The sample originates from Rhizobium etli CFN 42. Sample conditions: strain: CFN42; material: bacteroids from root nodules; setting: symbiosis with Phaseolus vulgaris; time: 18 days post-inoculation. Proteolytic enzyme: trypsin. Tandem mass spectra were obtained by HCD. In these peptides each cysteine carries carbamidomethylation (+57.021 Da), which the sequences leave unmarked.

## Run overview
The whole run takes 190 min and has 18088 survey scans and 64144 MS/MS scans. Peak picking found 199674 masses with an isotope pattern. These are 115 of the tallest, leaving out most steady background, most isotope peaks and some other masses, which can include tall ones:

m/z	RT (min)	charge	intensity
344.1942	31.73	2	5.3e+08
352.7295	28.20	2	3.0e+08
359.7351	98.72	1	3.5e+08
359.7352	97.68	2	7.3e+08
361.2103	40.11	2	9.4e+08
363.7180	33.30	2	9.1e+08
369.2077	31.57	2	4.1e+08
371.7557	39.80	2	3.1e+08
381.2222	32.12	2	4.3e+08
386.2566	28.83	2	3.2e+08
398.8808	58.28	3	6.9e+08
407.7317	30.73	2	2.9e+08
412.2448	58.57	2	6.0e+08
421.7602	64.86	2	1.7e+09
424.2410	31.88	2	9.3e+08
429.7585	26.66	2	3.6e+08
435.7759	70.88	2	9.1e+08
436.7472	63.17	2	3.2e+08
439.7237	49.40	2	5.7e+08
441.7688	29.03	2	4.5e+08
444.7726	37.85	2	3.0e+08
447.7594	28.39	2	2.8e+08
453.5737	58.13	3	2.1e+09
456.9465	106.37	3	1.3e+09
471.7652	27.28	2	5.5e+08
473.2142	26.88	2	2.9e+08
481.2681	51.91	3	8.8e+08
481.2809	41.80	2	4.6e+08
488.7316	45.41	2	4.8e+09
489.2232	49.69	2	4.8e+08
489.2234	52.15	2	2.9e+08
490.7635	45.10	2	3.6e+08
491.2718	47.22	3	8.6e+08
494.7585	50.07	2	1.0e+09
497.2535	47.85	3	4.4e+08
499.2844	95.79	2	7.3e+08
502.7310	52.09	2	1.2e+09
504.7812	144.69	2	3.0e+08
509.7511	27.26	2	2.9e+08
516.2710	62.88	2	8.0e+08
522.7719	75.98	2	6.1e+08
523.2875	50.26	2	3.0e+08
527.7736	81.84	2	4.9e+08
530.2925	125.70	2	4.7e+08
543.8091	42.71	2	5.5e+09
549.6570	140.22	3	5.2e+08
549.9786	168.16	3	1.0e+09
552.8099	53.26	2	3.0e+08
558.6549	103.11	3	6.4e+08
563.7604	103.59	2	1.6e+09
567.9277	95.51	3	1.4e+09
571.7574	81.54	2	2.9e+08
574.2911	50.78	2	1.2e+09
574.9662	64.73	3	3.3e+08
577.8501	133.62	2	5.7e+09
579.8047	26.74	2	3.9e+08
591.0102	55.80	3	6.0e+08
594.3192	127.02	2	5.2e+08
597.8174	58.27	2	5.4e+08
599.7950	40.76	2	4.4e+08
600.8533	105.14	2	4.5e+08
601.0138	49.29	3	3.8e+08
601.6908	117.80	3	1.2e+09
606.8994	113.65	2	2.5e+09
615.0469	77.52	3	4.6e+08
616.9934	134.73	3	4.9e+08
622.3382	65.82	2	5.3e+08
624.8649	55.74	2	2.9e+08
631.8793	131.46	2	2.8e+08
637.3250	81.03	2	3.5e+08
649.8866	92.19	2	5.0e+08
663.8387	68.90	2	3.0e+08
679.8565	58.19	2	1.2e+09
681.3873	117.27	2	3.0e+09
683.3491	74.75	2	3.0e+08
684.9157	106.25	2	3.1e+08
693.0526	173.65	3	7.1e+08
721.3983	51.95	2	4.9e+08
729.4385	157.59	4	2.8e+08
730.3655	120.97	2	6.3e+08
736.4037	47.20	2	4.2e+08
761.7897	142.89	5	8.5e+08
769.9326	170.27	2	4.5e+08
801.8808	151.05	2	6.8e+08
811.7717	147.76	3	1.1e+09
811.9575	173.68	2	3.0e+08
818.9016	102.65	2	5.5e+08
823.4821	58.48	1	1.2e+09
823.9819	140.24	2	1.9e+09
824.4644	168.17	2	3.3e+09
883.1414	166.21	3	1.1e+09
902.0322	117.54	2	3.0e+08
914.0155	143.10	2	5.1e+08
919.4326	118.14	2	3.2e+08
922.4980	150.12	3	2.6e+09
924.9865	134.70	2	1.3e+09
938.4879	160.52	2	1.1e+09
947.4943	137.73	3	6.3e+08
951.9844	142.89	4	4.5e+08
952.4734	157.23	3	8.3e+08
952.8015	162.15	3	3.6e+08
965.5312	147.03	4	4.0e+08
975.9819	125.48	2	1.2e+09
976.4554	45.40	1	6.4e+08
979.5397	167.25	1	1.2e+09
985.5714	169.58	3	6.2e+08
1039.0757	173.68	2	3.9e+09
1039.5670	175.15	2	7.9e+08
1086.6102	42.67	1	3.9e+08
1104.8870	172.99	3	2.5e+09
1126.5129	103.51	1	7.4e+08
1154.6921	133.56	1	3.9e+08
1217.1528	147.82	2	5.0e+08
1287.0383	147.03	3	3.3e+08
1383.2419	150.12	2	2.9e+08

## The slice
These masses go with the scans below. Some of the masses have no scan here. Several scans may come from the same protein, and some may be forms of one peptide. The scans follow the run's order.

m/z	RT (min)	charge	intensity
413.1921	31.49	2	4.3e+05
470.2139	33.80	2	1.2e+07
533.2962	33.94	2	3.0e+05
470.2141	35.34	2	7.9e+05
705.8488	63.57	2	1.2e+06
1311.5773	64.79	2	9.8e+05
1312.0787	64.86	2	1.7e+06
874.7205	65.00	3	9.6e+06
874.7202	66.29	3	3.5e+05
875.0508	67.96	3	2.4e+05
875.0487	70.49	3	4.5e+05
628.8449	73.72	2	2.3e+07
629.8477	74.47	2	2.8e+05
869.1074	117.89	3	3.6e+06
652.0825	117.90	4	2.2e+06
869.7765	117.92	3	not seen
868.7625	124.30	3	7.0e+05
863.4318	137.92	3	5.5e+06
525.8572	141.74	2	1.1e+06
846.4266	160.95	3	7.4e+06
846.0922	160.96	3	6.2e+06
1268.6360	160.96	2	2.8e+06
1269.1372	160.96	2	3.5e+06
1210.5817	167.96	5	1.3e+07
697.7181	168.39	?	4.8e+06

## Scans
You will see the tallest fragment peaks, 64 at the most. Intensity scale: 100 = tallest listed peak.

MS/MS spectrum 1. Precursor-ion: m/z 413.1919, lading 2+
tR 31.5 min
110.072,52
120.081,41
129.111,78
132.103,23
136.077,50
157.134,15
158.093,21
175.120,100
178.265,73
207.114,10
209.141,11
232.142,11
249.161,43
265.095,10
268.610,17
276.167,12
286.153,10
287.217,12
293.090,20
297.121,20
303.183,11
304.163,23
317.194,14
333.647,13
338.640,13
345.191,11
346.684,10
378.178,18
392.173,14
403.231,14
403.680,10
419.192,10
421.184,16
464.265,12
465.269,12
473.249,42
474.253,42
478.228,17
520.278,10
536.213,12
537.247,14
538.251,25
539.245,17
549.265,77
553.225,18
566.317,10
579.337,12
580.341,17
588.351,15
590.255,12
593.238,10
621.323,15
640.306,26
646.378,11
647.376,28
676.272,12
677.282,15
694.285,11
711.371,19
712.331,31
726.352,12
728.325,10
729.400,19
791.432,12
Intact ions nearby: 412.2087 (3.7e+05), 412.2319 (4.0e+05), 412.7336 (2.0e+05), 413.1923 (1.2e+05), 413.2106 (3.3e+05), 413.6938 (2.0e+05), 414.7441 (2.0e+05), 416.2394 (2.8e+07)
Putative peptide: PGEHDGTI
ID confidence: possible
Protein: Cytochrome P450 monooxygenase protein (RHE_PD00251, Q8KLD8), if the peptide is right
What each peak is: immonium H 110.072 | y1 132.103 | b5²⁺ 268.610 | b6²⁺ 297.121 | b7-H2O²⁺ 338.640 | b4 421.184 | b5 536.213 | b6 593.238 | b7-H2O 676.272 | b7 694.285 | y7 728.325

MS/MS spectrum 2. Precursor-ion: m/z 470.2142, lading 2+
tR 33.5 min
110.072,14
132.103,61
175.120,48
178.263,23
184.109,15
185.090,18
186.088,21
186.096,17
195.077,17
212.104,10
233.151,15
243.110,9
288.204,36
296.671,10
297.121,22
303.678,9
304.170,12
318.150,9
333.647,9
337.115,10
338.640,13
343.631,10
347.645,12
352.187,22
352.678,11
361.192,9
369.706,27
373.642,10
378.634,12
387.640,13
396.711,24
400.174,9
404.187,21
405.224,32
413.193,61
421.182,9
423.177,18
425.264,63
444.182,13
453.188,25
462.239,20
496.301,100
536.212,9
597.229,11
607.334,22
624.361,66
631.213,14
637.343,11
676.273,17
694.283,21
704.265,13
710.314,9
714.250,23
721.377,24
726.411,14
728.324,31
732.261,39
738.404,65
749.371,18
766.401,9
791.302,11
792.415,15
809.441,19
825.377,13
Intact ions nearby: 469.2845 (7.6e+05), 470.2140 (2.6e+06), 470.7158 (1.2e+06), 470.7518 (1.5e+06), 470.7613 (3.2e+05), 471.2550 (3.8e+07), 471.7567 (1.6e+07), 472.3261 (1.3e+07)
Putative peptide: NPGEHDGTI
ID confidence: possible
Protein: Cytochrome P450 monooxygenase protein (RHE_PD00251, Q8KLD8), if the peptide is right
What each peak is: immonium H 110.072 | y1 132.103 | a2 184.109 | b2-NH3 195.077 | b2 212.104 | y2 233.151 | y8-H2O²⁺ 404.187 | y8²⁺ 413.193 | PGEH internal 421.182 | PGEHD internal 536.212 | y7-H2O 710.314 | y7 728.324 | b8-NH3 791.302 | y8 825.377

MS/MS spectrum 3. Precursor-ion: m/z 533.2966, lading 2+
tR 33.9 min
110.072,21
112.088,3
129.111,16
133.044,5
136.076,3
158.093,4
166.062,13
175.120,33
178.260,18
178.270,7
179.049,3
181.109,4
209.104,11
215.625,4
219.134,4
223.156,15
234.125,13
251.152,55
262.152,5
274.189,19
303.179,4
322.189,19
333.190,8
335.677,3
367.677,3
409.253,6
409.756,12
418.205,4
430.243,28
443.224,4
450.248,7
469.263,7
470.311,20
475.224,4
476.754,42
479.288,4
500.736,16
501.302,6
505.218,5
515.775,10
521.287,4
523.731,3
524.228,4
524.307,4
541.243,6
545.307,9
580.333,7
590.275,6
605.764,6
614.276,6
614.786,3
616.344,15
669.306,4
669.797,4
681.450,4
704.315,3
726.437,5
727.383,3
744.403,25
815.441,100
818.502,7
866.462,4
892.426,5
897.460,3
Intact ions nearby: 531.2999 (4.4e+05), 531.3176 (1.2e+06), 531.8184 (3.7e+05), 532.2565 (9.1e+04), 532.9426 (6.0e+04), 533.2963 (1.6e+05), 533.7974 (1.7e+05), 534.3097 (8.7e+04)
Putative peptide: LHAQAAAEVR
ID confidence: confident
Protein: Cytochrome P450 monooxygenase protein (RHE_PD00251, Q8KLD8)
What each peak is: immonium H 110.072 | immonium R-NH3 112.088 | y1-NH3 158.093 | y1 175.120 | HA-CO internal 181.109 | HA internal 209.104 | a2 223.156 | b2 251.152 | y2 274.189 | b3 322.189 | b4 450.248 | y9²⁺ 476.754 | b5 521.287 | y5 545.307 | y6 616.344 | y7-NH3 727.383 | y7 744.403 | y8 815.441

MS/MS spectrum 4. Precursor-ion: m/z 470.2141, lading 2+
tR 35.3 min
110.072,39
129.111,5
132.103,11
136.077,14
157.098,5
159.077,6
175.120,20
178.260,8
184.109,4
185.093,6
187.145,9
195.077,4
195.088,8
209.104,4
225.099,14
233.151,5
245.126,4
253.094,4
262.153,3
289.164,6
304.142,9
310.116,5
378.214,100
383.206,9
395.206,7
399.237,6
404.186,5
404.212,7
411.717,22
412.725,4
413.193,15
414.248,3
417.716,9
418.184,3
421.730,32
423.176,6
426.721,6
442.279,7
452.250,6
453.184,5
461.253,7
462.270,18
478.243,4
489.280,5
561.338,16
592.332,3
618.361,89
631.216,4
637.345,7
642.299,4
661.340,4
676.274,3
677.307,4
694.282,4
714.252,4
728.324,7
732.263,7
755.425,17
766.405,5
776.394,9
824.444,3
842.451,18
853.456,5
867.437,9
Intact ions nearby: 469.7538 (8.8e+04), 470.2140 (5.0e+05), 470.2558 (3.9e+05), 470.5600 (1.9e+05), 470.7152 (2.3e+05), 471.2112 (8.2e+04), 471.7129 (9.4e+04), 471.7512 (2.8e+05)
Putative peptide: NPGEHDGTI
ID confidence: possible
Protein: Cytochrome P450 monooxygenase protein (RHE_PD00251, Q8KLD8), if the peptide is right
What each peak is: immonium H 110.072 | y1 132.103 | a2 184.109 | b2-NH3 195.077 | y2 233.151 | y8-H2O²⁺ 404.186 | y8²⁺ 413.193 | y7 728.324

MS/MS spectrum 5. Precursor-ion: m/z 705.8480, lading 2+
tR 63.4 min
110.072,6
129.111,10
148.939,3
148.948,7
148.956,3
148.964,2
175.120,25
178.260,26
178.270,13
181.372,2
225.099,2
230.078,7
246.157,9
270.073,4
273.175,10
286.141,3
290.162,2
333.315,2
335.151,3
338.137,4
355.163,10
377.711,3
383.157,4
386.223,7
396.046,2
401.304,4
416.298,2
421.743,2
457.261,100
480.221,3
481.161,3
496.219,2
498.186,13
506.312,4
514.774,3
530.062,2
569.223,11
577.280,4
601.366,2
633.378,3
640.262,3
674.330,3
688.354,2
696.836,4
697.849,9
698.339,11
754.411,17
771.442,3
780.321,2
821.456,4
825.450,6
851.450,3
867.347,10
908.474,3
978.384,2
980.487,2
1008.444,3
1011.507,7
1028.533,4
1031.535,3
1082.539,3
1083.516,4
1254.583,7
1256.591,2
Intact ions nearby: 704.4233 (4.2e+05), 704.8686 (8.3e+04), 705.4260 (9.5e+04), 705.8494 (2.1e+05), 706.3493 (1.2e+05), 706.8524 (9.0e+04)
Putative peptide: no peptide assigned

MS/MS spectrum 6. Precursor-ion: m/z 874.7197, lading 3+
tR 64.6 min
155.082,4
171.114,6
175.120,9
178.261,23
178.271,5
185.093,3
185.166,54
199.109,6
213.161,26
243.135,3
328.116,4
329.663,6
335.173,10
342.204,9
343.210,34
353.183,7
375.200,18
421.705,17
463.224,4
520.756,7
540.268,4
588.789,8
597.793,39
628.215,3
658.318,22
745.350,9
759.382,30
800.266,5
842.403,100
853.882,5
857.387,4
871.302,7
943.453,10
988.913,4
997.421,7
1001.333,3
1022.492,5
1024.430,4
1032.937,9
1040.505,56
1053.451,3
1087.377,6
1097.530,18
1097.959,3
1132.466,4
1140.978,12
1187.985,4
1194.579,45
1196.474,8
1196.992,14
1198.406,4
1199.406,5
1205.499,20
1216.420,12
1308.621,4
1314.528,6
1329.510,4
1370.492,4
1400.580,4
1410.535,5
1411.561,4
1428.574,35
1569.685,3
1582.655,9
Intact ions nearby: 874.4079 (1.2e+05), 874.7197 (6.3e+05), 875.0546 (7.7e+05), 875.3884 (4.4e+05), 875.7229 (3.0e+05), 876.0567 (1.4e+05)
Putative peptide: VIESEAGDDHCTNPGPTPSPADAER
ID confidence: confident
Protein: Cytochrome P450 monooxygenase protein (RHE_PD00251, Q8KLD8)
What each peak is: PG internal 155.082 | PT-CO internal 171.114 | y1 175.120 | PS internal 185.093 | a2 185.166 | PT internal 199.109 | b2 213.161 | IE internal 243.135 | y6²⁺ 329.663 | b3 342.204 | PGPT internal 353.183 | y3 375.200 | y8²⁺ 421.705 | y9-H2O²⁺ 463.224 | y10²⁺ 520.756 | b5-H2O 540.268 | y12-H2O²⁺ 588.789 | y12²⁺ 597.793 | y6 658.318 | y7 745.350 | y8 842.403 | y16²⁺ 853.882 | y9 943.453 | y19-NH3²⁺ 988.913 | y19²⁺ 997.421 | y10-H2O 1022.492 | y20-NH3²⁺ 1024.430 | y20²⁺ 1032.937 | y10 1040.505 | b10 1053.451 | y11 1097.530 | y22-NH3²⁺ 1132.466 | y22²⁺ 1140.978 | y12 1194.579 | y23-NH3²⁺ 1196.992 | y23²⁺ 1205.499 | y13 1308.621 | b12 1314.528 | a13 1400.580 | b13 1428.574 | b15 1582.655

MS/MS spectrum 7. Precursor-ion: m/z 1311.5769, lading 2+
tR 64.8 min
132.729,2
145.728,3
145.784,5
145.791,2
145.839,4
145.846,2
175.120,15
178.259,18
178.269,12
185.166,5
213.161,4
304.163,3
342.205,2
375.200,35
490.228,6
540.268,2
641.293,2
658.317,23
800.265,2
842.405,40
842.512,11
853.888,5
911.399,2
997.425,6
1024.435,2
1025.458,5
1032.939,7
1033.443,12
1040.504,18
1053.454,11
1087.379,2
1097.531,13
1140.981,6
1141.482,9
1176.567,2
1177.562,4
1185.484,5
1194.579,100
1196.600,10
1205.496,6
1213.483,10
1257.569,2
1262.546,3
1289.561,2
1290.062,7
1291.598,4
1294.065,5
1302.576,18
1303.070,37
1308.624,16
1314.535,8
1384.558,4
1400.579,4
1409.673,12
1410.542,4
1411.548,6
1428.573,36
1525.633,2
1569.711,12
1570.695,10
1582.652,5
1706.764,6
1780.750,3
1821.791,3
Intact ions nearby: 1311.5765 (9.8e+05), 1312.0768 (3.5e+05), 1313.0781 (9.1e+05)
Same neutral mass as scan 6, at another charge and at about the same time. Shared peaks include scan 6's y11, y12, y13, y16²⁺, y19²⁺, y20²⁺, y22²⁺ and y23²⁺.
Putative peptide: VIESEAGDDHCTNPGPTPSPADAER
ID confidence: confident
Protein: Cytochrome P450 monooxygenase protein (RHE_PD00251, Q8KLD8)
What each peak is: y1 175.120 | a2 185.166 | b2 213.161 | y2 304.163 | b3 342.205 | y3 375.200 | y4 490.228 | b5-H2O 540.268 | y6-NH3 641.293 | y6 658.317 | y8 842.405 | y16²⁺ 853.888 | y17²⁺ 911.399 | y19²⁺ 997.425 | y20-NH3²⁺ 1024.435 | a10 1025.458 | y20²⁺ 1032.939 | y20²⁺ 13C 1033.443 | y10 1040.504 | b10 1053.454 | y11 1097.531 | y22²⁺ 1140.981 | y22²⁺ 13C 1141.482 | y12-H2O 1176.567 | y12-NH3 1177.562 | a11 1185.484 | y12 1194.579 | y23²⁺ 1205.496 | b11 1213.483 | y13-NH3 1291.598 | p-H2O²⁺ 1302.576 | p-NH3²⁺ 1303.070 | y13 1308.624 | b12 1314.535 | a13 1400.579 | y14 1409.673 | b13-NH3 1411.548 | b13 1428.573 | b14 1525.633 | y15 1569.711 | b15 1582.652 | y16 1706.764 | b17 1780.750 | y17 1821.791

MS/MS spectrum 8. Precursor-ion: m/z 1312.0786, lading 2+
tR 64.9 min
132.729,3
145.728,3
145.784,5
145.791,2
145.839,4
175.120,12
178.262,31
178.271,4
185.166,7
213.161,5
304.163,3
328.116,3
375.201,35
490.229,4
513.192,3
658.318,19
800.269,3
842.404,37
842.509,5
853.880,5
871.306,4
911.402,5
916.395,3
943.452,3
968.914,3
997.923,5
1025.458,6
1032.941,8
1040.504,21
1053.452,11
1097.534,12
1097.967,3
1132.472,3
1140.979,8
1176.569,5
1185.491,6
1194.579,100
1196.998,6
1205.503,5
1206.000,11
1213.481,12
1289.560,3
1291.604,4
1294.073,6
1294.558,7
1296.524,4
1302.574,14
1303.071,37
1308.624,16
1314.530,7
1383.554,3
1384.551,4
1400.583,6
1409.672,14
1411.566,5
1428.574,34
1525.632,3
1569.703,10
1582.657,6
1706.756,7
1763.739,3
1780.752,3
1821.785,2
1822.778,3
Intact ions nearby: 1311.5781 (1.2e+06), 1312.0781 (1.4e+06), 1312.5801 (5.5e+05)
Putative peptide: VIESEAGDDHCTNPGPTPSPADAER with an M+1 precursor
ID confidence: confident
Protein: Cytochrome P450 monooxygenase protein (RHE_PD00251, Q8KLD8)
What each peak is: y1 175.120 | a2 185.166 | b2 213.161 | y2 304.163 | y3 375.201 | y4 490.229 | HCTN internal 513.192 | y6 658.318 | y8 842.404 | y16²⁺ 853.880 | y17²⁺ 911.402 | b9 916.395 | y9 943.452 | y18²⁺ 968.914 | a10 1025.458 | y20²⁺ 1032.941 | y10 1040.504 | b10 1053.452 | y11 1097.534 | y22-NH3²⁺ 1132.472 | y22²⁺ 1140.979 | y12-H2O 1176.569 | a11 1185.491 | y12 1194.579 | y23-NH3²⁺ 1196.998 | y23²⁺ 1205.503 | y23²⁺ 13C 1206.000 | b11 1213.481 | y13-NH3 1291.604 | b12-H2O 1296.524 | p-H2O²⁺ 1302.574 | p-NH3²⁺ 1303.071 | y13 1308.624 | b12 1314.530 | a13 1400.583 | y14 1409.672 | b13 1428.574 | b14 1525.632 | y15 1569.703 | b15 1582.657 | y16 1706.756 | b17-NH3 1763.739 | b17 1780.752 | y17 1821.785 | y17 13C 1822.778

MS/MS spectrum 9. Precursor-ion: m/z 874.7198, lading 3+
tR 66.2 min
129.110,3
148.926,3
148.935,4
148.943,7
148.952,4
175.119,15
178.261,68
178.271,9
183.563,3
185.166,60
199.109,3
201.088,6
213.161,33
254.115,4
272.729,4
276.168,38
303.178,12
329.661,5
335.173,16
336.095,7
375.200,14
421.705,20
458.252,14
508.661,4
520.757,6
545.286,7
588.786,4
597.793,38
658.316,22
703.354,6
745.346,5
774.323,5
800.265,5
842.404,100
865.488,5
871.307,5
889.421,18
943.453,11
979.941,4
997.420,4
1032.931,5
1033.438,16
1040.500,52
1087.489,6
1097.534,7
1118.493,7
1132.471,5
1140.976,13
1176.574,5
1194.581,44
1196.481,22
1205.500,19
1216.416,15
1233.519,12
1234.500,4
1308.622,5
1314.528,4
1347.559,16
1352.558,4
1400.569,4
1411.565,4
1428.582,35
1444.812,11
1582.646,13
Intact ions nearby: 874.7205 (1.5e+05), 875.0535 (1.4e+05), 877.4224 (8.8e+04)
The same precursor as scan 6, but 2 min later. Recurring here: that scan's y11, y12, y12²⁺, y13, y19²⁺, y20²⁺, y22²⁺ and y23²⁺.
Putative peptide: VIESEAGDDHCTNPGPTPSPADAER
ID confidence: confident
Protein: Cytochrome P450 monooxygenase protein (RHE_PD00251, Q8KLD8)
What each peak is: y1 175.119 | a2 185.166 | PT internal 199.109 | EA internal 201.088 | b2 213.161 | y6²⁺ 329.661 | y3 375.200 | y8²⁺ 421.705 | y10²⁺ 520.757 | y12-H2O²⁺ 588.786 | y12²⁺ 597.793 | y6 658.316 | y7 745.346 | y8 842.404 | y9 943.453 | y19²⁺ 997.420 | y20²⁺ 1032.931 | y10 1040.500 | y11 1097.534 | y22-NH3²⁺ 1132.471 | y22²⁺ 1140.976 | y12-H2O 1176.574 | y12 1194.581 | y23-H2O²⁺ 1196.481 | y23²⁺ 1205.500 | y13 1308.622 | b12 1314.528 | b13 1428.582 | b15 1582.646

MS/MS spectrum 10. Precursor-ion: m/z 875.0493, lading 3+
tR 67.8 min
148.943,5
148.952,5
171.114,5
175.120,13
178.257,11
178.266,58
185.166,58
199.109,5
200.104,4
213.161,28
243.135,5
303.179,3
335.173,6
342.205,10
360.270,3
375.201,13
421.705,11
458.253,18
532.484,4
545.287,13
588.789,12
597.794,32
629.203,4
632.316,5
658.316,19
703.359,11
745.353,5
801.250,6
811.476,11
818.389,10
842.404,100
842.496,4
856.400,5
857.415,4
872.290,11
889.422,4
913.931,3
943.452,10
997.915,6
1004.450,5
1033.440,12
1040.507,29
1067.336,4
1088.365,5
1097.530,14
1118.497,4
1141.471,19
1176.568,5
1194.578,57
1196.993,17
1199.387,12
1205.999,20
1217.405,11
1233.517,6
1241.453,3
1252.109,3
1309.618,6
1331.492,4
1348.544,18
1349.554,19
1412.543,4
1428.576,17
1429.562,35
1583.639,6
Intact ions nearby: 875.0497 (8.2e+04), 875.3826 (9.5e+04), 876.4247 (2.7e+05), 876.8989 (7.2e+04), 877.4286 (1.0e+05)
Relative to scan 7, this peptide measures about 0.99 Da heavier. Shared peaks include that scan's b3, y1, y3, y6, y8, y10, y11 and y12. Shifted by that mass, divided by the ion's charge: scan 7's b13 to 1429.562, b15 to 1583.639, y13 to 1309.618, y19²⁺ to 997.915, y20²⁺ to 1033.440.
Putative peptide: VIESEAGDDHCTN(+0.98)PGPTPSPADAER
ID confidence: probable
Protein: Cytochrome P450 monooxygenase protein (RHE_PD00251, Q8KLD8)
What each peak is: PT-CO internal 171.114 | y1 175.120 | a2 185.166 | PT internal 199.109 | b2 213.161 | IE internal 243.135 | b3 342.205 | y3 375.201 | y8²⁺ 421.705 | y12-H2O²⁺ 588.789 | y12²⁺ 597.794 | y6 658.316 | y7 745.353 | y8 842.404 | y9 943.452 | y19²⁺ 997.915 | y20²⁺ 1033.440 | y10 1040.507 | y11 1097.530 | y22²⁺ 1141.471 | y12-H2O 1176.568 | y12 1194.578 | y23-H2O²⁺ 1196.993 | y23²⁺ 1205.999 | y13 1309.618 | b13-NH3 1412.543 | b13 1429.562 | b15 1583.639

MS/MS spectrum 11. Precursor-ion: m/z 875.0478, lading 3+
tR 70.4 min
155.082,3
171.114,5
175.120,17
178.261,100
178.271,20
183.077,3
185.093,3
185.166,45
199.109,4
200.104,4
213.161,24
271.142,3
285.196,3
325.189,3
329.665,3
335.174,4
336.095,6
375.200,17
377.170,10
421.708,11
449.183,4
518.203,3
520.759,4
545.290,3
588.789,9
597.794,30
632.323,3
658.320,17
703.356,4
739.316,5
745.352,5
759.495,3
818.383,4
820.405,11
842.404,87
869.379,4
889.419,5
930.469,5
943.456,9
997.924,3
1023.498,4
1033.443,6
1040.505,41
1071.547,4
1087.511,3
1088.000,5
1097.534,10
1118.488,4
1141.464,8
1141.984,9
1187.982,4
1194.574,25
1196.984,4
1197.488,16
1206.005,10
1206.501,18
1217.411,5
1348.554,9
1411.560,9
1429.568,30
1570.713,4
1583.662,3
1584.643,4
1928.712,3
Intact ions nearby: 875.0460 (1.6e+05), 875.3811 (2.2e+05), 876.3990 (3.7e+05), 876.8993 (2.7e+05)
Same precursor as scan 10, but 3 min later. The peaks in common include that scan's y10, y11, y12, y12²⁺, y19²⁺, y20²⁺, y22²⁺ and y23²⁺.
Putative peptide: VIESEAGDDHCTN(+0.98)PGPTPSPADAER
ID confidence: probable
Protein: Cytochrome P450 monooxygenase protein (RHE_PD00251, Q8KLD8)
What each peak is: PG internal 155.082 | PT-CO internal 171.114 | y1 175.120 | PS internal 185.093 | a2 185.166 | PT internal 199.109 | b2 213.161 | y6²⁺ 329.665 | y3 375.200 | y8²⁺ 421.708 | y10²⁺ 520.759 | y12-H2O²⁺ 588.789 | y12²⁺ 597.794 | y6 658.320 | y7 745.352 | y8 842.404 | p-NH3³⁺ 869.379 | y9 943.456 | y19²⁺ 997.924 | y10-NH3 1023.498 | y20²⁺ 1033.443 | y10 1040.505 | y11 1097.534 | y22²⁺ 1141.464 | y12 1194.574 | y23-H2O²⁺ 1196.984 | y23-NH3²⁺ 1197.488 | y23²⁺ 1206.005 | y23²⁺ 13C 1206.501 | b13-H2O 1411.560 | b13 1429.568 | y15 1570.713 | b15 1583.662

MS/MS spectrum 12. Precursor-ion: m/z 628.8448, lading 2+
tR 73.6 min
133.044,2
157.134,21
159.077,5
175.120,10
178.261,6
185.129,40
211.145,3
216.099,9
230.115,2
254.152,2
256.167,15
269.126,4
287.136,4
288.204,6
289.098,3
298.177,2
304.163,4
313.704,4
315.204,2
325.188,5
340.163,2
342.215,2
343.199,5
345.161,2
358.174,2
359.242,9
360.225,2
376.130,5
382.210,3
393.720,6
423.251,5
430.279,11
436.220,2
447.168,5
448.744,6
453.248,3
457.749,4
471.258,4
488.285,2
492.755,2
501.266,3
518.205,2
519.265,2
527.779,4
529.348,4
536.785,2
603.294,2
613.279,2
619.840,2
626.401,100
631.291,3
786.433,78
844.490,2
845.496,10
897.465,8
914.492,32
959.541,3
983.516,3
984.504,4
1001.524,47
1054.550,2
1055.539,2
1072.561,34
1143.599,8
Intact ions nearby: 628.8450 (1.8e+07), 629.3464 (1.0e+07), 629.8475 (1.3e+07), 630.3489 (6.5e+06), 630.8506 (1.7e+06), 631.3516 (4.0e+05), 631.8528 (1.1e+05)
Putative peptide: LAASQCPVAAIR
ID confidence: confident
Protein: Cytochrome P450 monooxygenase protein (RHE_PD00251, Q8KLD8)
What each peak is: immonium C(cam) 133.044 | a2 157.134 | AS internal 159.077 | y1 175.120 | b2 185.129 | SQ internal 216.099 | AAS internal 230.115 | b3 256.167 | ASQ-H2O internal 269.126 | ASQ internal 287.136 | y2 288.204 | QC internal 289.098 | y6²⁺ 313.704 | a4 315.204 | b4-H2O 325.188 | y3-NH3 342.215 | b4 343.199 | AASQ internal 358.174 | y3 359.242 | SQC internal 376.130 | y7²⁺ 393.720 | y4 430.279 | ASQC internal 447.168 | b5-H2O 453.248 | y8²⁺ 457.749 | b5 471.258 | y9-NH3²⁺ 492.755 | y9²⁺ 501.266 | y10-H2O²⁺ 527.779 | y5 529.348 | y10²⁺ 536.785 | a6 603.294 | b6-H2O 613.279 | p-H2O²⁺ 619.840 | y6 626.401 | b6 631.291 | y7 786.433 | y8-NH3 897.465 | y8 914.492 | y9-H2O 983.516 | y9-NH3 984.504 | y9 1001.524 | y10-H2O 1054.550 | y10-NH3 1055.539 | y10 1072.561 | y11 1143.599

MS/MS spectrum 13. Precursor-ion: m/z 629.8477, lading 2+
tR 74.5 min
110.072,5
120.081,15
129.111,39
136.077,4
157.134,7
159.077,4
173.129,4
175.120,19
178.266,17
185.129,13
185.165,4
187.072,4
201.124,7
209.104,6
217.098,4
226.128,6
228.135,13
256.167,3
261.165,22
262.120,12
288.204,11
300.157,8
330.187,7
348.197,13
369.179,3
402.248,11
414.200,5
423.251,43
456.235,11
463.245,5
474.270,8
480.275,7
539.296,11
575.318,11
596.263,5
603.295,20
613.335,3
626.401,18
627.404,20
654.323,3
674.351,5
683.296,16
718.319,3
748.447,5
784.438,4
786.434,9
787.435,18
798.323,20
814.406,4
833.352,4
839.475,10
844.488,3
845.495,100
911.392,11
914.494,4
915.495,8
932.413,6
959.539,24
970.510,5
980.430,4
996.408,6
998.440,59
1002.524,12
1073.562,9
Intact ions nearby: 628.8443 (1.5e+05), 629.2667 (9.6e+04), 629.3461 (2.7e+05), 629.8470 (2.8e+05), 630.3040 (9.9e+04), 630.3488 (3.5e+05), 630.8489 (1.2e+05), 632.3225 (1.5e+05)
Putative peptide: LAASQCPVAAIR with an M+2 precursor
ID confidence: probable
Protein: Cytochrome P450 monooxygenase protein (RHE_PD00251, Q8KLD8)
What each peak is: a2 157.134 | y1 175.120 | b2 185.129 | b3 256.167 | y2 288.204 | y6 626.401 | y6 13C 627.404 | y7 786.434 | y7 13C 787.435 | y8 914.494 | y8 13C 915.495

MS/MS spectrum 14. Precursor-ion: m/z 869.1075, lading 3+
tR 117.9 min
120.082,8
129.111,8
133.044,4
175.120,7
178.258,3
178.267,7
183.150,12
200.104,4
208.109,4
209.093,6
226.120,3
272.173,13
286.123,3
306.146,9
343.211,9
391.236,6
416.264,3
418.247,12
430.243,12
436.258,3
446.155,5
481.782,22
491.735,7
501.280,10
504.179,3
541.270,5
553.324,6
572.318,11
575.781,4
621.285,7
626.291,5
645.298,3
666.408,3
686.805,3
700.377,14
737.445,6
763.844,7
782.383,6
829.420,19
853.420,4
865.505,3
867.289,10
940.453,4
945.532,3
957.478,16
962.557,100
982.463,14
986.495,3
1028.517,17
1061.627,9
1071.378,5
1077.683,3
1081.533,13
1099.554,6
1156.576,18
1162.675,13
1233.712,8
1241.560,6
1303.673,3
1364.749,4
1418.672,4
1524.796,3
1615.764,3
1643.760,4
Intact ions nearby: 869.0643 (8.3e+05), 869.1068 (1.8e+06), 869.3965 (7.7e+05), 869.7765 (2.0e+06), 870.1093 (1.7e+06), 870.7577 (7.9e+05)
Putative peptide: QREPDGVAEVCMATVPQALHAAVR
ID confidence: confident
Protein: Cytochrome P450 monooxygenase protein (RHE_PD00251, Q8KLD8)
What each peak is: immonium C(cam) 133.044 | y1 175.120 | QA internal 200.104 | y4 416.264 | y9²⁺ 481.782 | b9²⁺ 491.735 | b10²⁺ 541.270 | y5 553.324 | b11²⁺ 621.285 | b5 626.291 | y6 666.408 | b12²⁺ 686.805 | y7 737.445 | b14-H2O²⁺ 763.844 | b7 782.383 | b8 853.420 | y8 865.505 | y9-NH3 945.532 | y9 962.557 | b9 982.463 | y10 1061.627 | b10 1081.533 | y11 1162.675 | y12 1233.712 | b11 1241.560 | y13 1364.749 | y14 1524.796 | a15 1615.764 | b15 1643.760
Likely also present: QPPLPSGM(+15.99)DTM(+15.99)DFGAAQEQAASAPR, 3+, precursor 869.06. Ions: b2 226.120 | y2 272.173 | y3 343.211 | y4 430.243 | b4 436.258 | y5 501.280 | y6 572.318 | y7 700.377 | y8 829.420 | y9 957.478 | y10 1028.517 | y11 1099.554 | y12 1156.576 | y14 1418.672

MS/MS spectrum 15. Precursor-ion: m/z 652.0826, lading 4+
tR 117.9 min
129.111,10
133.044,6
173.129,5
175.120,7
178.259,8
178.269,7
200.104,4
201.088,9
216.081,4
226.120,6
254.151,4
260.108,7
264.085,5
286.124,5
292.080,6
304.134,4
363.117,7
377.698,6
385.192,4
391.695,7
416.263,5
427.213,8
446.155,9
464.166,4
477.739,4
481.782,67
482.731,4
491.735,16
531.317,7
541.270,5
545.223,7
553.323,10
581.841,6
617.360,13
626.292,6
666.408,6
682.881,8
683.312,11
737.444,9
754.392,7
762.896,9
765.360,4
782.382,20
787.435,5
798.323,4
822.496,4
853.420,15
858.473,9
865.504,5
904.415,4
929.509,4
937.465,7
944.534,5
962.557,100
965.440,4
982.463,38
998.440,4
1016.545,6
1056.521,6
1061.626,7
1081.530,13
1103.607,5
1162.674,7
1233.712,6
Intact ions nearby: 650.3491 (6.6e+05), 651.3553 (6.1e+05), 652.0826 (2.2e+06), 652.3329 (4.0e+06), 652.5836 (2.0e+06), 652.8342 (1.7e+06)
The same neutral mass as scan 14, at another charge and at about the same time. Shared peaks include that scan's y6, y7, y8, y9, y9²⁺, y10, y11 and y12.
Putative peptide: QREPDGVAEVCMATVPQALHAAVR
ID confidence: confident
Protein: Cytochrome P450 monooxygenase protein (RHE_PD00251, Q8KLD8)
What each peak is: immonium C(cam) 133.044 | y1 175.120 | QA internal 200.104 | AE internal 201.088 | PQ internal 226.120 | VC internal 260.108 | CM-CO internal 264.085 | MAT-H2O internal 286.124 | CM internal 292.080 | MAT internal 304.134 | CMA internal 363.117 | b7²⁺ 391.695 | y4 416.263 | b8²⁺ 427.213 | CMAT internal 464.166 | y9²⁺ 481.782 | b9-H2O²⁺ 482.731 | b9²⁺ 491.735 | y10²⁺ 531.317 | b10²⁺ 541.270 | y5 553.323 | y11²⁺ 581.841 | y12²⁺ 617.360 | b5 626.292 | y6 666.408 | y13²⁺ 682.881 | b6 683.312 | y7 737.444 | a7 754.392 | y14²⁺ 762.896 | b7-NH3 765.360 | b7 782.382 | b8 853.420 | y8 865.504 | y9 962.557 | b9-NH3 965.440 | b9 982.463 | y10 1061.626 | b10 1081.530 | y11 1162.674 | y12 1233.712

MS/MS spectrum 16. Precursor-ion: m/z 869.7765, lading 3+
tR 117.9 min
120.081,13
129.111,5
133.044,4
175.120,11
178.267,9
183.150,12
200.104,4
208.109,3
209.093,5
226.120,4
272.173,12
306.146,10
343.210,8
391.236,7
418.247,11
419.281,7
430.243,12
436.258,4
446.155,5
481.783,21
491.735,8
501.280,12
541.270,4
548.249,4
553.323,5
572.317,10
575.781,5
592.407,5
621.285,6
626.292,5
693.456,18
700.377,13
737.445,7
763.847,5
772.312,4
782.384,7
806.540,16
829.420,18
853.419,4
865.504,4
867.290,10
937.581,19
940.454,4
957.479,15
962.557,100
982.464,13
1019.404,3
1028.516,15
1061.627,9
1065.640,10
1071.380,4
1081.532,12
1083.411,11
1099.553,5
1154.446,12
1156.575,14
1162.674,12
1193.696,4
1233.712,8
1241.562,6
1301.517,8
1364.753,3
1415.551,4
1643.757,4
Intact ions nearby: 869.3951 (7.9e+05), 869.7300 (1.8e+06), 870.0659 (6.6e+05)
Putative peptide: QREPDGVAEVCMATVPQALHAAVR with an M+2 precursor
ID confidence: confident
Protein: Cytochrome P450 monooxygenase protein (RHE_PD00251, Q8KLD8)
What each peak is: immonium C(cam) 133.044 | y1 175.120 | QA internal 200.104 | PQ internal 226.120 | y9²⁺ 481.783 | b9²⁺ 491.735 | b10²⁺ 541.270 | y5 553.323 | b11²⁺ 621.285 | b5 626.292 | y7 737.445 | b14-H2O²⁺ 763.847 | b7 782.384 | b8 853.419 | y8 865.504 | y9 962.557 | b9 982.464 | y10 1061.627 | b10 1081.532 | y11 1162.674 | y12 1233.712 | b11 1241.562 | y13 1364.753 | b15 1643.757

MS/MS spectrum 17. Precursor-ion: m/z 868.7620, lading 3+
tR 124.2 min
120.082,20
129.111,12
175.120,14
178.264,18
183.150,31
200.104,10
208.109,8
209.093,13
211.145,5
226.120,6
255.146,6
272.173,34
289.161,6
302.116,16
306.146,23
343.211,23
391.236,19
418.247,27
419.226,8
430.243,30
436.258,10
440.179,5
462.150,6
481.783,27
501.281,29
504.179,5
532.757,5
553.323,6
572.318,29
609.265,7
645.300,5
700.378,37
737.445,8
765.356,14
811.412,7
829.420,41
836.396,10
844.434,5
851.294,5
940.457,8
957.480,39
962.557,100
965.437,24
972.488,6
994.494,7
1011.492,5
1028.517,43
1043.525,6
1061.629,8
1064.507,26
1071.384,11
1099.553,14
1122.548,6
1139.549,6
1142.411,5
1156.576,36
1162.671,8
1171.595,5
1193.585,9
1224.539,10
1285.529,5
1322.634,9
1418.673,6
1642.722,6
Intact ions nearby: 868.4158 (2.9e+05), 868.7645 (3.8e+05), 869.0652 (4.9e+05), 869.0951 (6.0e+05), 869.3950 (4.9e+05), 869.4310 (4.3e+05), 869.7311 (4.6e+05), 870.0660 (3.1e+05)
Compared with scan 14, the neutral mass is about 1.04 Da lighter. Recurring here: scan 14's y1, y5, y7, y9, y9²⁺, y10 and y11. Moved by the same mass: that scan's b15 to 1642.722.
Putative peptide: (-17.03)-QREPDGVAEVCM(+15.99)ATVPQALHAAVR
ID confidence: confident
Protein: Cytochrome P450 monooxygenase protein (RHE_PD00251, Q8KLD8)
What each peak is: y1 175.120 | y9²⁺ 481.783 | b10²⁺ 532.757 | y5 553.323 | b5 609.265 | y7 737.445 | b7 765.356 | b8 836.396 | y9 962.557 | b9 965.437 | y10 1061.629 | b10 1064.507 | y11 1162.671 | b11 1224.539 | b15 1642.722
Likely also present: QPPLPSGM(+15.99)DTM(+15.99)DFGAAQEQAASAPR, 3+, precursor 869.06. Ions: b2 226.120 | y2 272.173 | y3 343.211 | y4 430.243 | b4 436.258 | y5 501.281 | y6 572.318 | y7 700.378 | y8 829.420 | y9 957.480 | y10 1028.517 | y11 1099.553 | y12 1156.576 | y14 1418.673

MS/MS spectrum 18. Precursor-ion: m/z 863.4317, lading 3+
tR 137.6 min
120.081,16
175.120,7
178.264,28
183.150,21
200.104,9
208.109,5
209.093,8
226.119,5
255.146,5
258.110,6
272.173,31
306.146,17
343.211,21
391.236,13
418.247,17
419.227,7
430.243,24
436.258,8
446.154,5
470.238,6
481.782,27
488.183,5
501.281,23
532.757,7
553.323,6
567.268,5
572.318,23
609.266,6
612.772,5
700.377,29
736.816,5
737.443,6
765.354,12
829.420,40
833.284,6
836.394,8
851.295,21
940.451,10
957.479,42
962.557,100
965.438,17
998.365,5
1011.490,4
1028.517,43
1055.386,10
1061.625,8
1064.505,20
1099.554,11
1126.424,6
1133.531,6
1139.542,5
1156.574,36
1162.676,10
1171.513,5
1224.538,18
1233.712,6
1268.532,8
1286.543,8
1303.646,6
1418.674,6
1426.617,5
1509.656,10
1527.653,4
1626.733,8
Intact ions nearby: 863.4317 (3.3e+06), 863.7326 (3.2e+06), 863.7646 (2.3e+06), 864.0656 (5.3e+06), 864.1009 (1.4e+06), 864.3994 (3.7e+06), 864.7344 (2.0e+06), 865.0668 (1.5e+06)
Against scan 17, this peptide measures about 15.99 Da lighter. The peaks in common include scan 17's b11, y1, y5, y7, y9, y9²⁺, y10 and y11. Moved by the same mass: that scan's b15 to 1626.733.
Putative peptide: (-17.03)-QREPDGVAEVCMATVPQALHAAVR
ID confidence: confident
Protein: Cytochrome P450 monooxygenase protein (RHE_PD00251, Q8KLD8)
What each peak is: y1 175.120 | y9²⁺ 481.782 | b10²⁺ 532.757 | y5 553.323 | b5 609.266 | b11²⁺ 612.772 | y7 737.443 | b7 765.354 | b8 836.394 | y9 962.557 | b9 965.438 | y10 1061.625 | b10 1064.505 | y11 1162.676 | b11 1224.538 | y12 1233.712 | b13 1426.617 | b14-H2O 1509.656 | b14 1527.653 | b15 1626.733
Likely also present: QPPLPSGMDTM(+15.99)DFGAAQEQAASAPR, 3+, precursor 863.73. Ions: b2 226.119 | y2 272.173 | y3 343.211 | y4 430.243 | b4 436.258 | y5 501.281 | y6 572.318 | y7 700.377 | y8 829.420 | y9 957.479 | y10 1028.517 | y11 1099.554 | y12 1156.574 | b11 1171.513 | b12 1286.543 | y13 1303.646 | y14 1418.674

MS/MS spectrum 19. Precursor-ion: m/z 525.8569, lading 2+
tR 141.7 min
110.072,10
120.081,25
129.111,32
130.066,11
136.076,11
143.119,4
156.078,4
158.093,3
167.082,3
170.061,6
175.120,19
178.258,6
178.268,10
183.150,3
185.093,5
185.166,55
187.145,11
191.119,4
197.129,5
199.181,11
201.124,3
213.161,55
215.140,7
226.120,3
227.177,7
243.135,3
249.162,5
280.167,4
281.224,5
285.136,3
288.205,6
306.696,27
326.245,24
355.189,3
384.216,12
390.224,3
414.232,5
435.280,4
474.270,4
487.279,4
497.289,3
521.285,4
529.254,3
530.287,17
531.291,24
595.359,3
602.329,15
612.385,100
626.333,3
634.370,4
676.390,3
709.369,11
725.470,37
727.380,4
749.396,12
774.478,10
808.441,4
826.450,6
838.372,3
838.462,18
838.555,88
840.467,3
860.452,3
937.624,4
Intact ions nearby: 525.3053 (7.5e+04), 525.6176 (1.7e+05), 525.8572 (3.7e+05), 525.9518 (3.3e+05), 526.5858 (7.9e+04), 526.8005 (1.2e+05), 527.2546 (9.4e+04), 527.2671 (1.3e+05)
Putative peptide: LVILPQLVR
ID confidence: confident
Protein: Probable amino acid ABC transporter, permease protein (RHE_CH02419, Q2K7I9)
What each peak is: y1-NH3 158.093 | y1 175.120 | a2 185.166 | IL-CO internal 199.181 | b2 213.161 | PQ internal 226.120 | IL internal 227.177 | y5²⁺ 306.696 | b3 326.245 | y5-NH3 595.359 | y5 612.385 | y6 725.470 | y7 838.555 | y8 937.624

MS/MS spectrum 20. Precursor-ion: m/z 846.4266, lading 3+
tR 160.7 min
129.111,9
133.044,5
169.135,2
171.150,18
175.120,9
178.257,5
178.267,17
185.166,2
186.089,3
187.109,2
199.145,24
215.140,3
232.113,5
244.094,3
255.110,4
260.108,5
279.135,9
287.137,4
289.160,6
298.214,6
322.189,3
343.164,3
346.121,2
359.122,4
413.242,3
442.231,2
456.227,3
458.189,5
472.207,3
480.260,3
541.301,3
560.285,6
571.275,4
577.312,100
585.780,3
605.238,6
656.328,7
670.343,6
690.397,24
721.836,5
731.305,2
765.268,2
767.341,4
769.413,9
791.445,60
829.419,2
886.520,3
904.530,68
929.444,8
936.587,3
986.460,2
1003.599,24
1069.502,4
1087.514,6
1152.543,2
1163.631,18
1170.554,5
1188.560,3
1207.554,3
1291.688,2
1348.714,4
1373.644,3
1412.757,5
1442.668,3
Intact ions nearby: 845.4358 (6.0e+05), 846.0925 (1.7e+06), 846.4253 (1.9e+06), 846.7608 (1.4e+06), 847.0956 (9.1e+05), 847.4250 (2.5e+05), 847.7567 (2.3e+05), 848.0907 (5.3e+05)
Putative peptide: VVVDQDLCGTTGQCVLTLPGTFR with an M+1 precursor
ID confidence: confident
Protein: Cytochrome P450 monooxygenase protein (RHE_PD00251, Q8KLD8)
What each peak is: immonium C(cam) 133.044 | a2 171.150 | y1 175.120 | GQ internal 186.089 | b2 199.145 | LT internal 215.140 | CV-CO internal 232.113 | DQ internal 244.094 | CV internal 260.108 | TGQ internal 287.137 | y5²⁺ 289.160 | b3 298.214 | y2 322.189 | VDQ internal 343.164 | GQC internal 346.121 | DQD internal 359.122 | b4 413.242 | VVDQ internal 442.231 | VDQD internal 458.189 | DQDL internal 472.207 | y4 480.260 | b5 541.301 | y5-NH3 560.285 | y5 577.312 | b6 656.328 | y6 690.397 | b7 769.413 | y7 791.445 | y8-H2O 886.520 | y8 904.530 | b8 929.444 | b9 986.460 | y9 1003.599 | b10-H2O 1069.502 | b10 1087.514 | y10 1163.631 | b11-H2O 1170.554 | b11 1188.560 | y11 1291.688 | y12 1348.714 | b13 1373.644

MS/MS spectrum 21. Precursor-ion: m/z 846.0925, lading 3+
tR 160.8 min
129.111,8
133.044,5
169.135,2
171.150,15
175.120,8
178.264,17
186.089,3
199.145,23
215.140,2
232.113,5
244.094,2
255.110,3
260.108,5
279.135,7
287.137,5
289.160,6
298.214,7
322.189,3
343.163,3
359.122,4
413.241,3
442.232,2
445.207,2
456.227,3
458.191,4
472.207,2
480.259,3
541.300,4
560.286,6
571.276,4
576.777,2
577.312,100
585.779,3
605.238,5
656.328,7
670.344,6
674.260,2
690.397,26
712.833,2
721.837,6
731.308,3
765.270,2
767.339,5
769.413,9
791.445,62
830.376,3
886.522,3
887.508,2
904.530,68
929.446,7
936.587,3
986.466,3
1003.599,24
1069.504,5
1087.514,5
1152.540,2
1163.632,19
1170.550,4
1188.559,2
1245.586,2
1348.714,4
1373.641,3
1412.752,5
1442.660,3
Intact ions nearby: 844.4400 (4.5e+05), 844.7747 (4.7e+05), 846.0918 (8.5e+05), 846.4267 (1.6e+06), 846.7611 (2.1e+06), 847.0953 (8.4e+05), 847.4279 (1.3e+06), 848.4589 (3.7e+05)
Putative peptide: VVVDQDLCGTTGQCVLTLPGTFR
ID confidence: confident
Protein: Cytochrome P450 monooxygenase protein (RHE_PD00251, Q8KLD8)
What each peak is: immonium C(cam) 133.044 | a2 171.150 | y1 175.120 | GQ internal 186.089 | b2 199.145 | LT internal 215.140 | CV-CO internal 232.113 | DQ internal 244.094 | CV internal 260.108 | TGQ internal 287.137 | y5²⁺ 289.160 | b3 298.214 | y2 322.189 | VDQ internal 343.163 | DQD internal 359.122 | b4 413.241 | VVDQ internal 442.232 | VDQD internal 458.191 | DQDL internal 472.207 | y4 480.259 | b5 541.300 | y5-NH3 560.286 | y5 577.312 | b6 656.328 | y6 690.397 | b7 769.413 | y7 791.445 | y8-H2O 886.522 | y8-NH3 887.508 | y8 904.530 | b8 929.446 | b9 986.466 | y9 1003.599 | b10-H2O 1069.504 | b10 1087.514 | y10 1163.632 | b11-H2O 1170.550 | b11 1188.559 | b12 1245.586 | y12 1348.714 | b13 1373.641

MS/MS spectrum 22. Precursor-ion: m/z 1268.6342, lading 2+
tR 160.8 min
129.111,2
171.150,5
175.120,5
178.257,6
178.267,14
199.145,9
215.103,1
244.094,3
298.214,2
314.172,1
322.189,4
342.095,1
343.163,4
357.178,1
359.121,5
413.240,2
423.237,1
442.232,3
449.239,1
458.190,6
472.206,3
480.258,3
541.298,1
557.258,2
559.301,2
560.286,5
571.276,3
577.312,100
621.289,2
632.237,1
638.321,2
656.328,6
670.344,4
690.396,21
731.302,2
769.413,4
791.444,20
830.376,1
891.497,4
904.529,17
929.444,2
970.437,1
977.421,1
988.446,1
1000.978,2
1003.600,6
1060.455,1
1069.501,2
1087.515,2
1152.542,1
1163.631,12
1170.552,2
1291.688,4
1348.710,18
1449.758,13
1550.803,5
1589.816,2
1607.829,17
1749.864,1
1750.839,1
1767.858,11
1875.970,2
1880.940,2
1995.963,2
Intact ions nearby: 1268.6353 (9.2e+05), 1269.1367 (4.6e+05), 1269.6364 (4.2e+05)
Same neutral mass as scan 21, at another charge and at about the same time. Shared peaks include that scan's y4, y5, y6, y7, y8, y9, y10 and y12.
Putative peptide: VVVDQDLCGTTGQCVLTLPGTFR
ID confidence: confident
Protein: Cytochrome P450 monooxygenase protein (RHE_PD00251, Q8KLD8)
What each peak is: a2 171.150 | y1 175.120 | b2 199.145 | VD internal 215.103 | DQ internal 244.094 | b3 298.214 | VVD internal 314.172 | y2 322.189 | VDQ internal 343.163 | QDL internal 357.178 | DQD internal 359.121 | b4 413.240 | y3 423.237 | VVDQ internal 442.232 | VDQD internal 458.190 | DQDL internal 472.206 | y4 480.258 | b5 541.298 | y5-H2O 559.301 | y5-NH3 560.286 | y5 577.312 | b6-H2O 638.321 | b6 656.328 | y6 690.396 | b7 769.413 | y7 791.444 | y8 904.529 | b8 929.444 | y9 1003.600 | b10-H2O 1069.501 | b10 1087.515 | y10 1163.631 | b11-H2O 1170.552 | y11 1291.688 | y12 1348.710 | y13 1449.758 | y14 1550.803 | y15-H2O 1589.816 | y15 1607.829 | y16-H2O 1749.864 | y16-NH3 1750.839 | y16 1767.858 | y17 1880.940 | y18 1995.963

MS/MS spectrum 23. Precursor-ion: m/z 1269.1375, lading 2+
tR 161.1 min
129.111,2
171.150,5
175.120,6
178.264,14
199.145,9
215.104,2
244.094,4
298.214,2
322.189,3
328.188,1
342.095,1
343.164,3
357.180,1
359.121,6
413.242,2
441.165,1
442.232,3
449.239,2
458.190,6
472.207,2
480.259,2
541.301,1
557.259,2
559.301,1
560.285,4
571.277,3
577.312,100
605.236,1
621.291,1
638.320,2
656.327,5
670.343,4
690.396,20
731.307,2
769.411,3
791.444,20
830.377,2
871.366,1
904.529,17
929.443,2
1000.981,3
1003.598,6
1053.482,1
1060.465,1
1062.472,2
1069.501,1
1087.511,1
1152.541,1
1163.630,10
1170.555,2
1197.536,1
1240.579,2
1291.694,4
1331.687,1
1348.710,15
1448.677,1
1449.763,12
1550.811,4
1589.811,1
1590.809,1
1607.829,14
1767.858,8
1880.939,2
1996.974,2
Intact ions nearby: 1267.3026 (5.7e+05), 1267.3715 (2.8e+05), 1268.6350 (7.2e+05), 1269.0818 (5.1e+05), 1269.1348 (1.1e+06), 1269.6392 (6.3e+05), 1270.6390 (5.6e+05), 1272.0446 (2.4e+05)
Putative peptide: VVVDQDLCGTTGQCVLTLPGTFR with an M+1 precursor
ID confidence: confident
Protein: Cytochrome P450 monooxygenase protein (RHE_PD00251, Q8KLD8)
What each peak is: a2 171.150 | y1 175.120 | b2 199.145 | VD internal 215.104 | DQ internal 244.094 | b3 298.214 | y2 322.189 | VDQ internal 343.164 | QDL internal 357.180 | DQD internal 359.121 | b4 413.242 | VVDQ internal 442.232 | VDQD internal 458.190 | DQDL internal 472.207 | y4 480.259 | b5 541.301 | y5-H2O 559.301 | y5-NH3 560.285 | y5 577.312 | b6-H2O 638.320 | b6 656.327 | y6 690.396 | b7 769.411 | y7 791.444 | y8 904.529 | b8 929.443 | y9 1003.598 | b10-H2O 1069.501 | b10 1087.511 | y10 1163.630 | b11-H2O 1170.555 | y11 1291.694 | y12-NH3 1331.687 | y12 1348.710 | y13 1449.763 | y14 1550.811 | y15-H2O 1589.811 | y15-NH3 1590.809 | y15 1607.829 | y16 1767.858 | y17 1880.939

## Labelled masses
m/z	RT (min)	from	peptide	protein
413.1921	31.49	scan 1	PGEHDGTI (uncertain)	Cytochrome P450 monooxygenase protein (Q8KLD8), if the peptide is right
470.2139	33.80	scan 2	NPGEHDGTI (uncertain)	Cytochrome P450 monooxygenase protein (Q8KLD8), if the peptide is right
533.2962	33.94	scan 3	LHAQAAAEVR	Cytochrome P450 monooxygenase protein (Q8KLD8)
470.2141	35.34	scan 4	NPGEHDGTI (uncertain)	Cytochrome P450 monooxygenase protein (Q8KLD8), if the peptide is right
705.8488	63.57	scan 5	no label	-
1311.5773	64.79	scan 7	VIESEAGDDHCTNPGPTPSPADAER	Cytochrome P450 monooxygenase protein (Q8KLD8)
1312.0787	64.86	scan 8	VIESEAGDDHCTNPGPTPSPADAER with an M+1 precursor	Cytochrome P450 monooxygenase protein (Q8KLD8)
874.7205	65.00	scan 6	VIESEAGDDHCTNPGPTPSPADAER	Cytochrome P450 monooxygenase protein (Q8KLD8)
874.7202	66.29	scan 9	VIESEAGDDHCTNPGPTPSPADAER	Cytochrome P450 monooxygenase protein (Q8KLD8)
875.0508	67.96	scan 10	VIESEAGDDHCTN(+0.98)PGPTPSPADAER	Cytochrome P450 monooxygenase protein (Q8KLD8)
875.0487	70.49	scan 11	VIESEAGDDHCTN(+0.98)PGPTPSPADAER	Cytochrome P450 monooxygenase protein (Q8KLD8)
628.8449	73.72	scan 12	LAASQCPVAAIR	Cytochrome P450 monooxygenase protein (Q8KLD8)
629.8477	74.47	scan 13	LAASQCPVAAIR with an M+2 precursor	Cytochrome P450 monooxygenase protein (Q8KLD8)
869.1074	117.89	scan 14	QREPDGVAEVCMATVPQALHAAVR	Cytochrome P450 monooxygenase protein (Q8KLD8)
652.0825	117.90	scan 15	QREPDGVAEVCMATVPQALHAAVR	Cytochrome P450 monooxygenase protein (Q8KLD8)
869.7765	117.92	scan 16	QREPDGVAEVCMATVPQALHAAVR with an M+2 precursor	Cytochrome P450 monooxygenase protein (Q8KLD8)
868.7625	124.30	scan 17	(-17.03)-QREPDGVAEVCM(+15.99)ATVPQALHAAVR	Cytochrome P450 monooxygenase protein (Q8KLD8)
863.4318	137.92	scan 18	(-17.03)-QREPDGVAEVCMATVPQALHAAVR	Cytochrome P450 monooxygenase protein (Q8KLD8)
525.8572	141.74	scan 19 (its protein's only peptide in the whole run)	LVILPQLVR	Probable amino acid ABC transporter, permease protein (Q2K7I9) (rests on one peptide)
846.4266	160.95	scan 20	VVVDQDLCGTTGQCVLTLPGTFR with an M+1 precursor	Cytochrome P450 monooxygenase protein (Q8KLD8)
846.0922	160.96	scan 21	VVVDQDLCGTTGQCVLTLPGTFR	Cytochrome P450 monooxygenase protein (Q8KLD8)
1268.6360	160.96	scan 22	VVVDQDLCGTTGQCVLTLPGTFR	Cytochrome P450 monooxygenase protein (Q8KLD8)
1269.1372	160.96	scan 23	VVVDQDLCGTTGQCVLTLPGTFR with an M+1 precursor	Cytochrome P450 monooxygenase protein (Q8KLD8)
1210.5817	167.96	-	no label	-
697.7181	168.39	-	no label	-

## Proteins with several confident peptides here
- Scans 3, 6, 7, 8, 9, 10, 11, 12, 13, 14, 15, 16, 17, 18, 20, 21, 22 and 23: 5 peptides of Cytochrome P450 monooxygenase protein (RHE_PD00251, Q8KLD8). These scans cover residues 424-517 of its 533 residues. Scans 1, 2 and 4 may belong here too.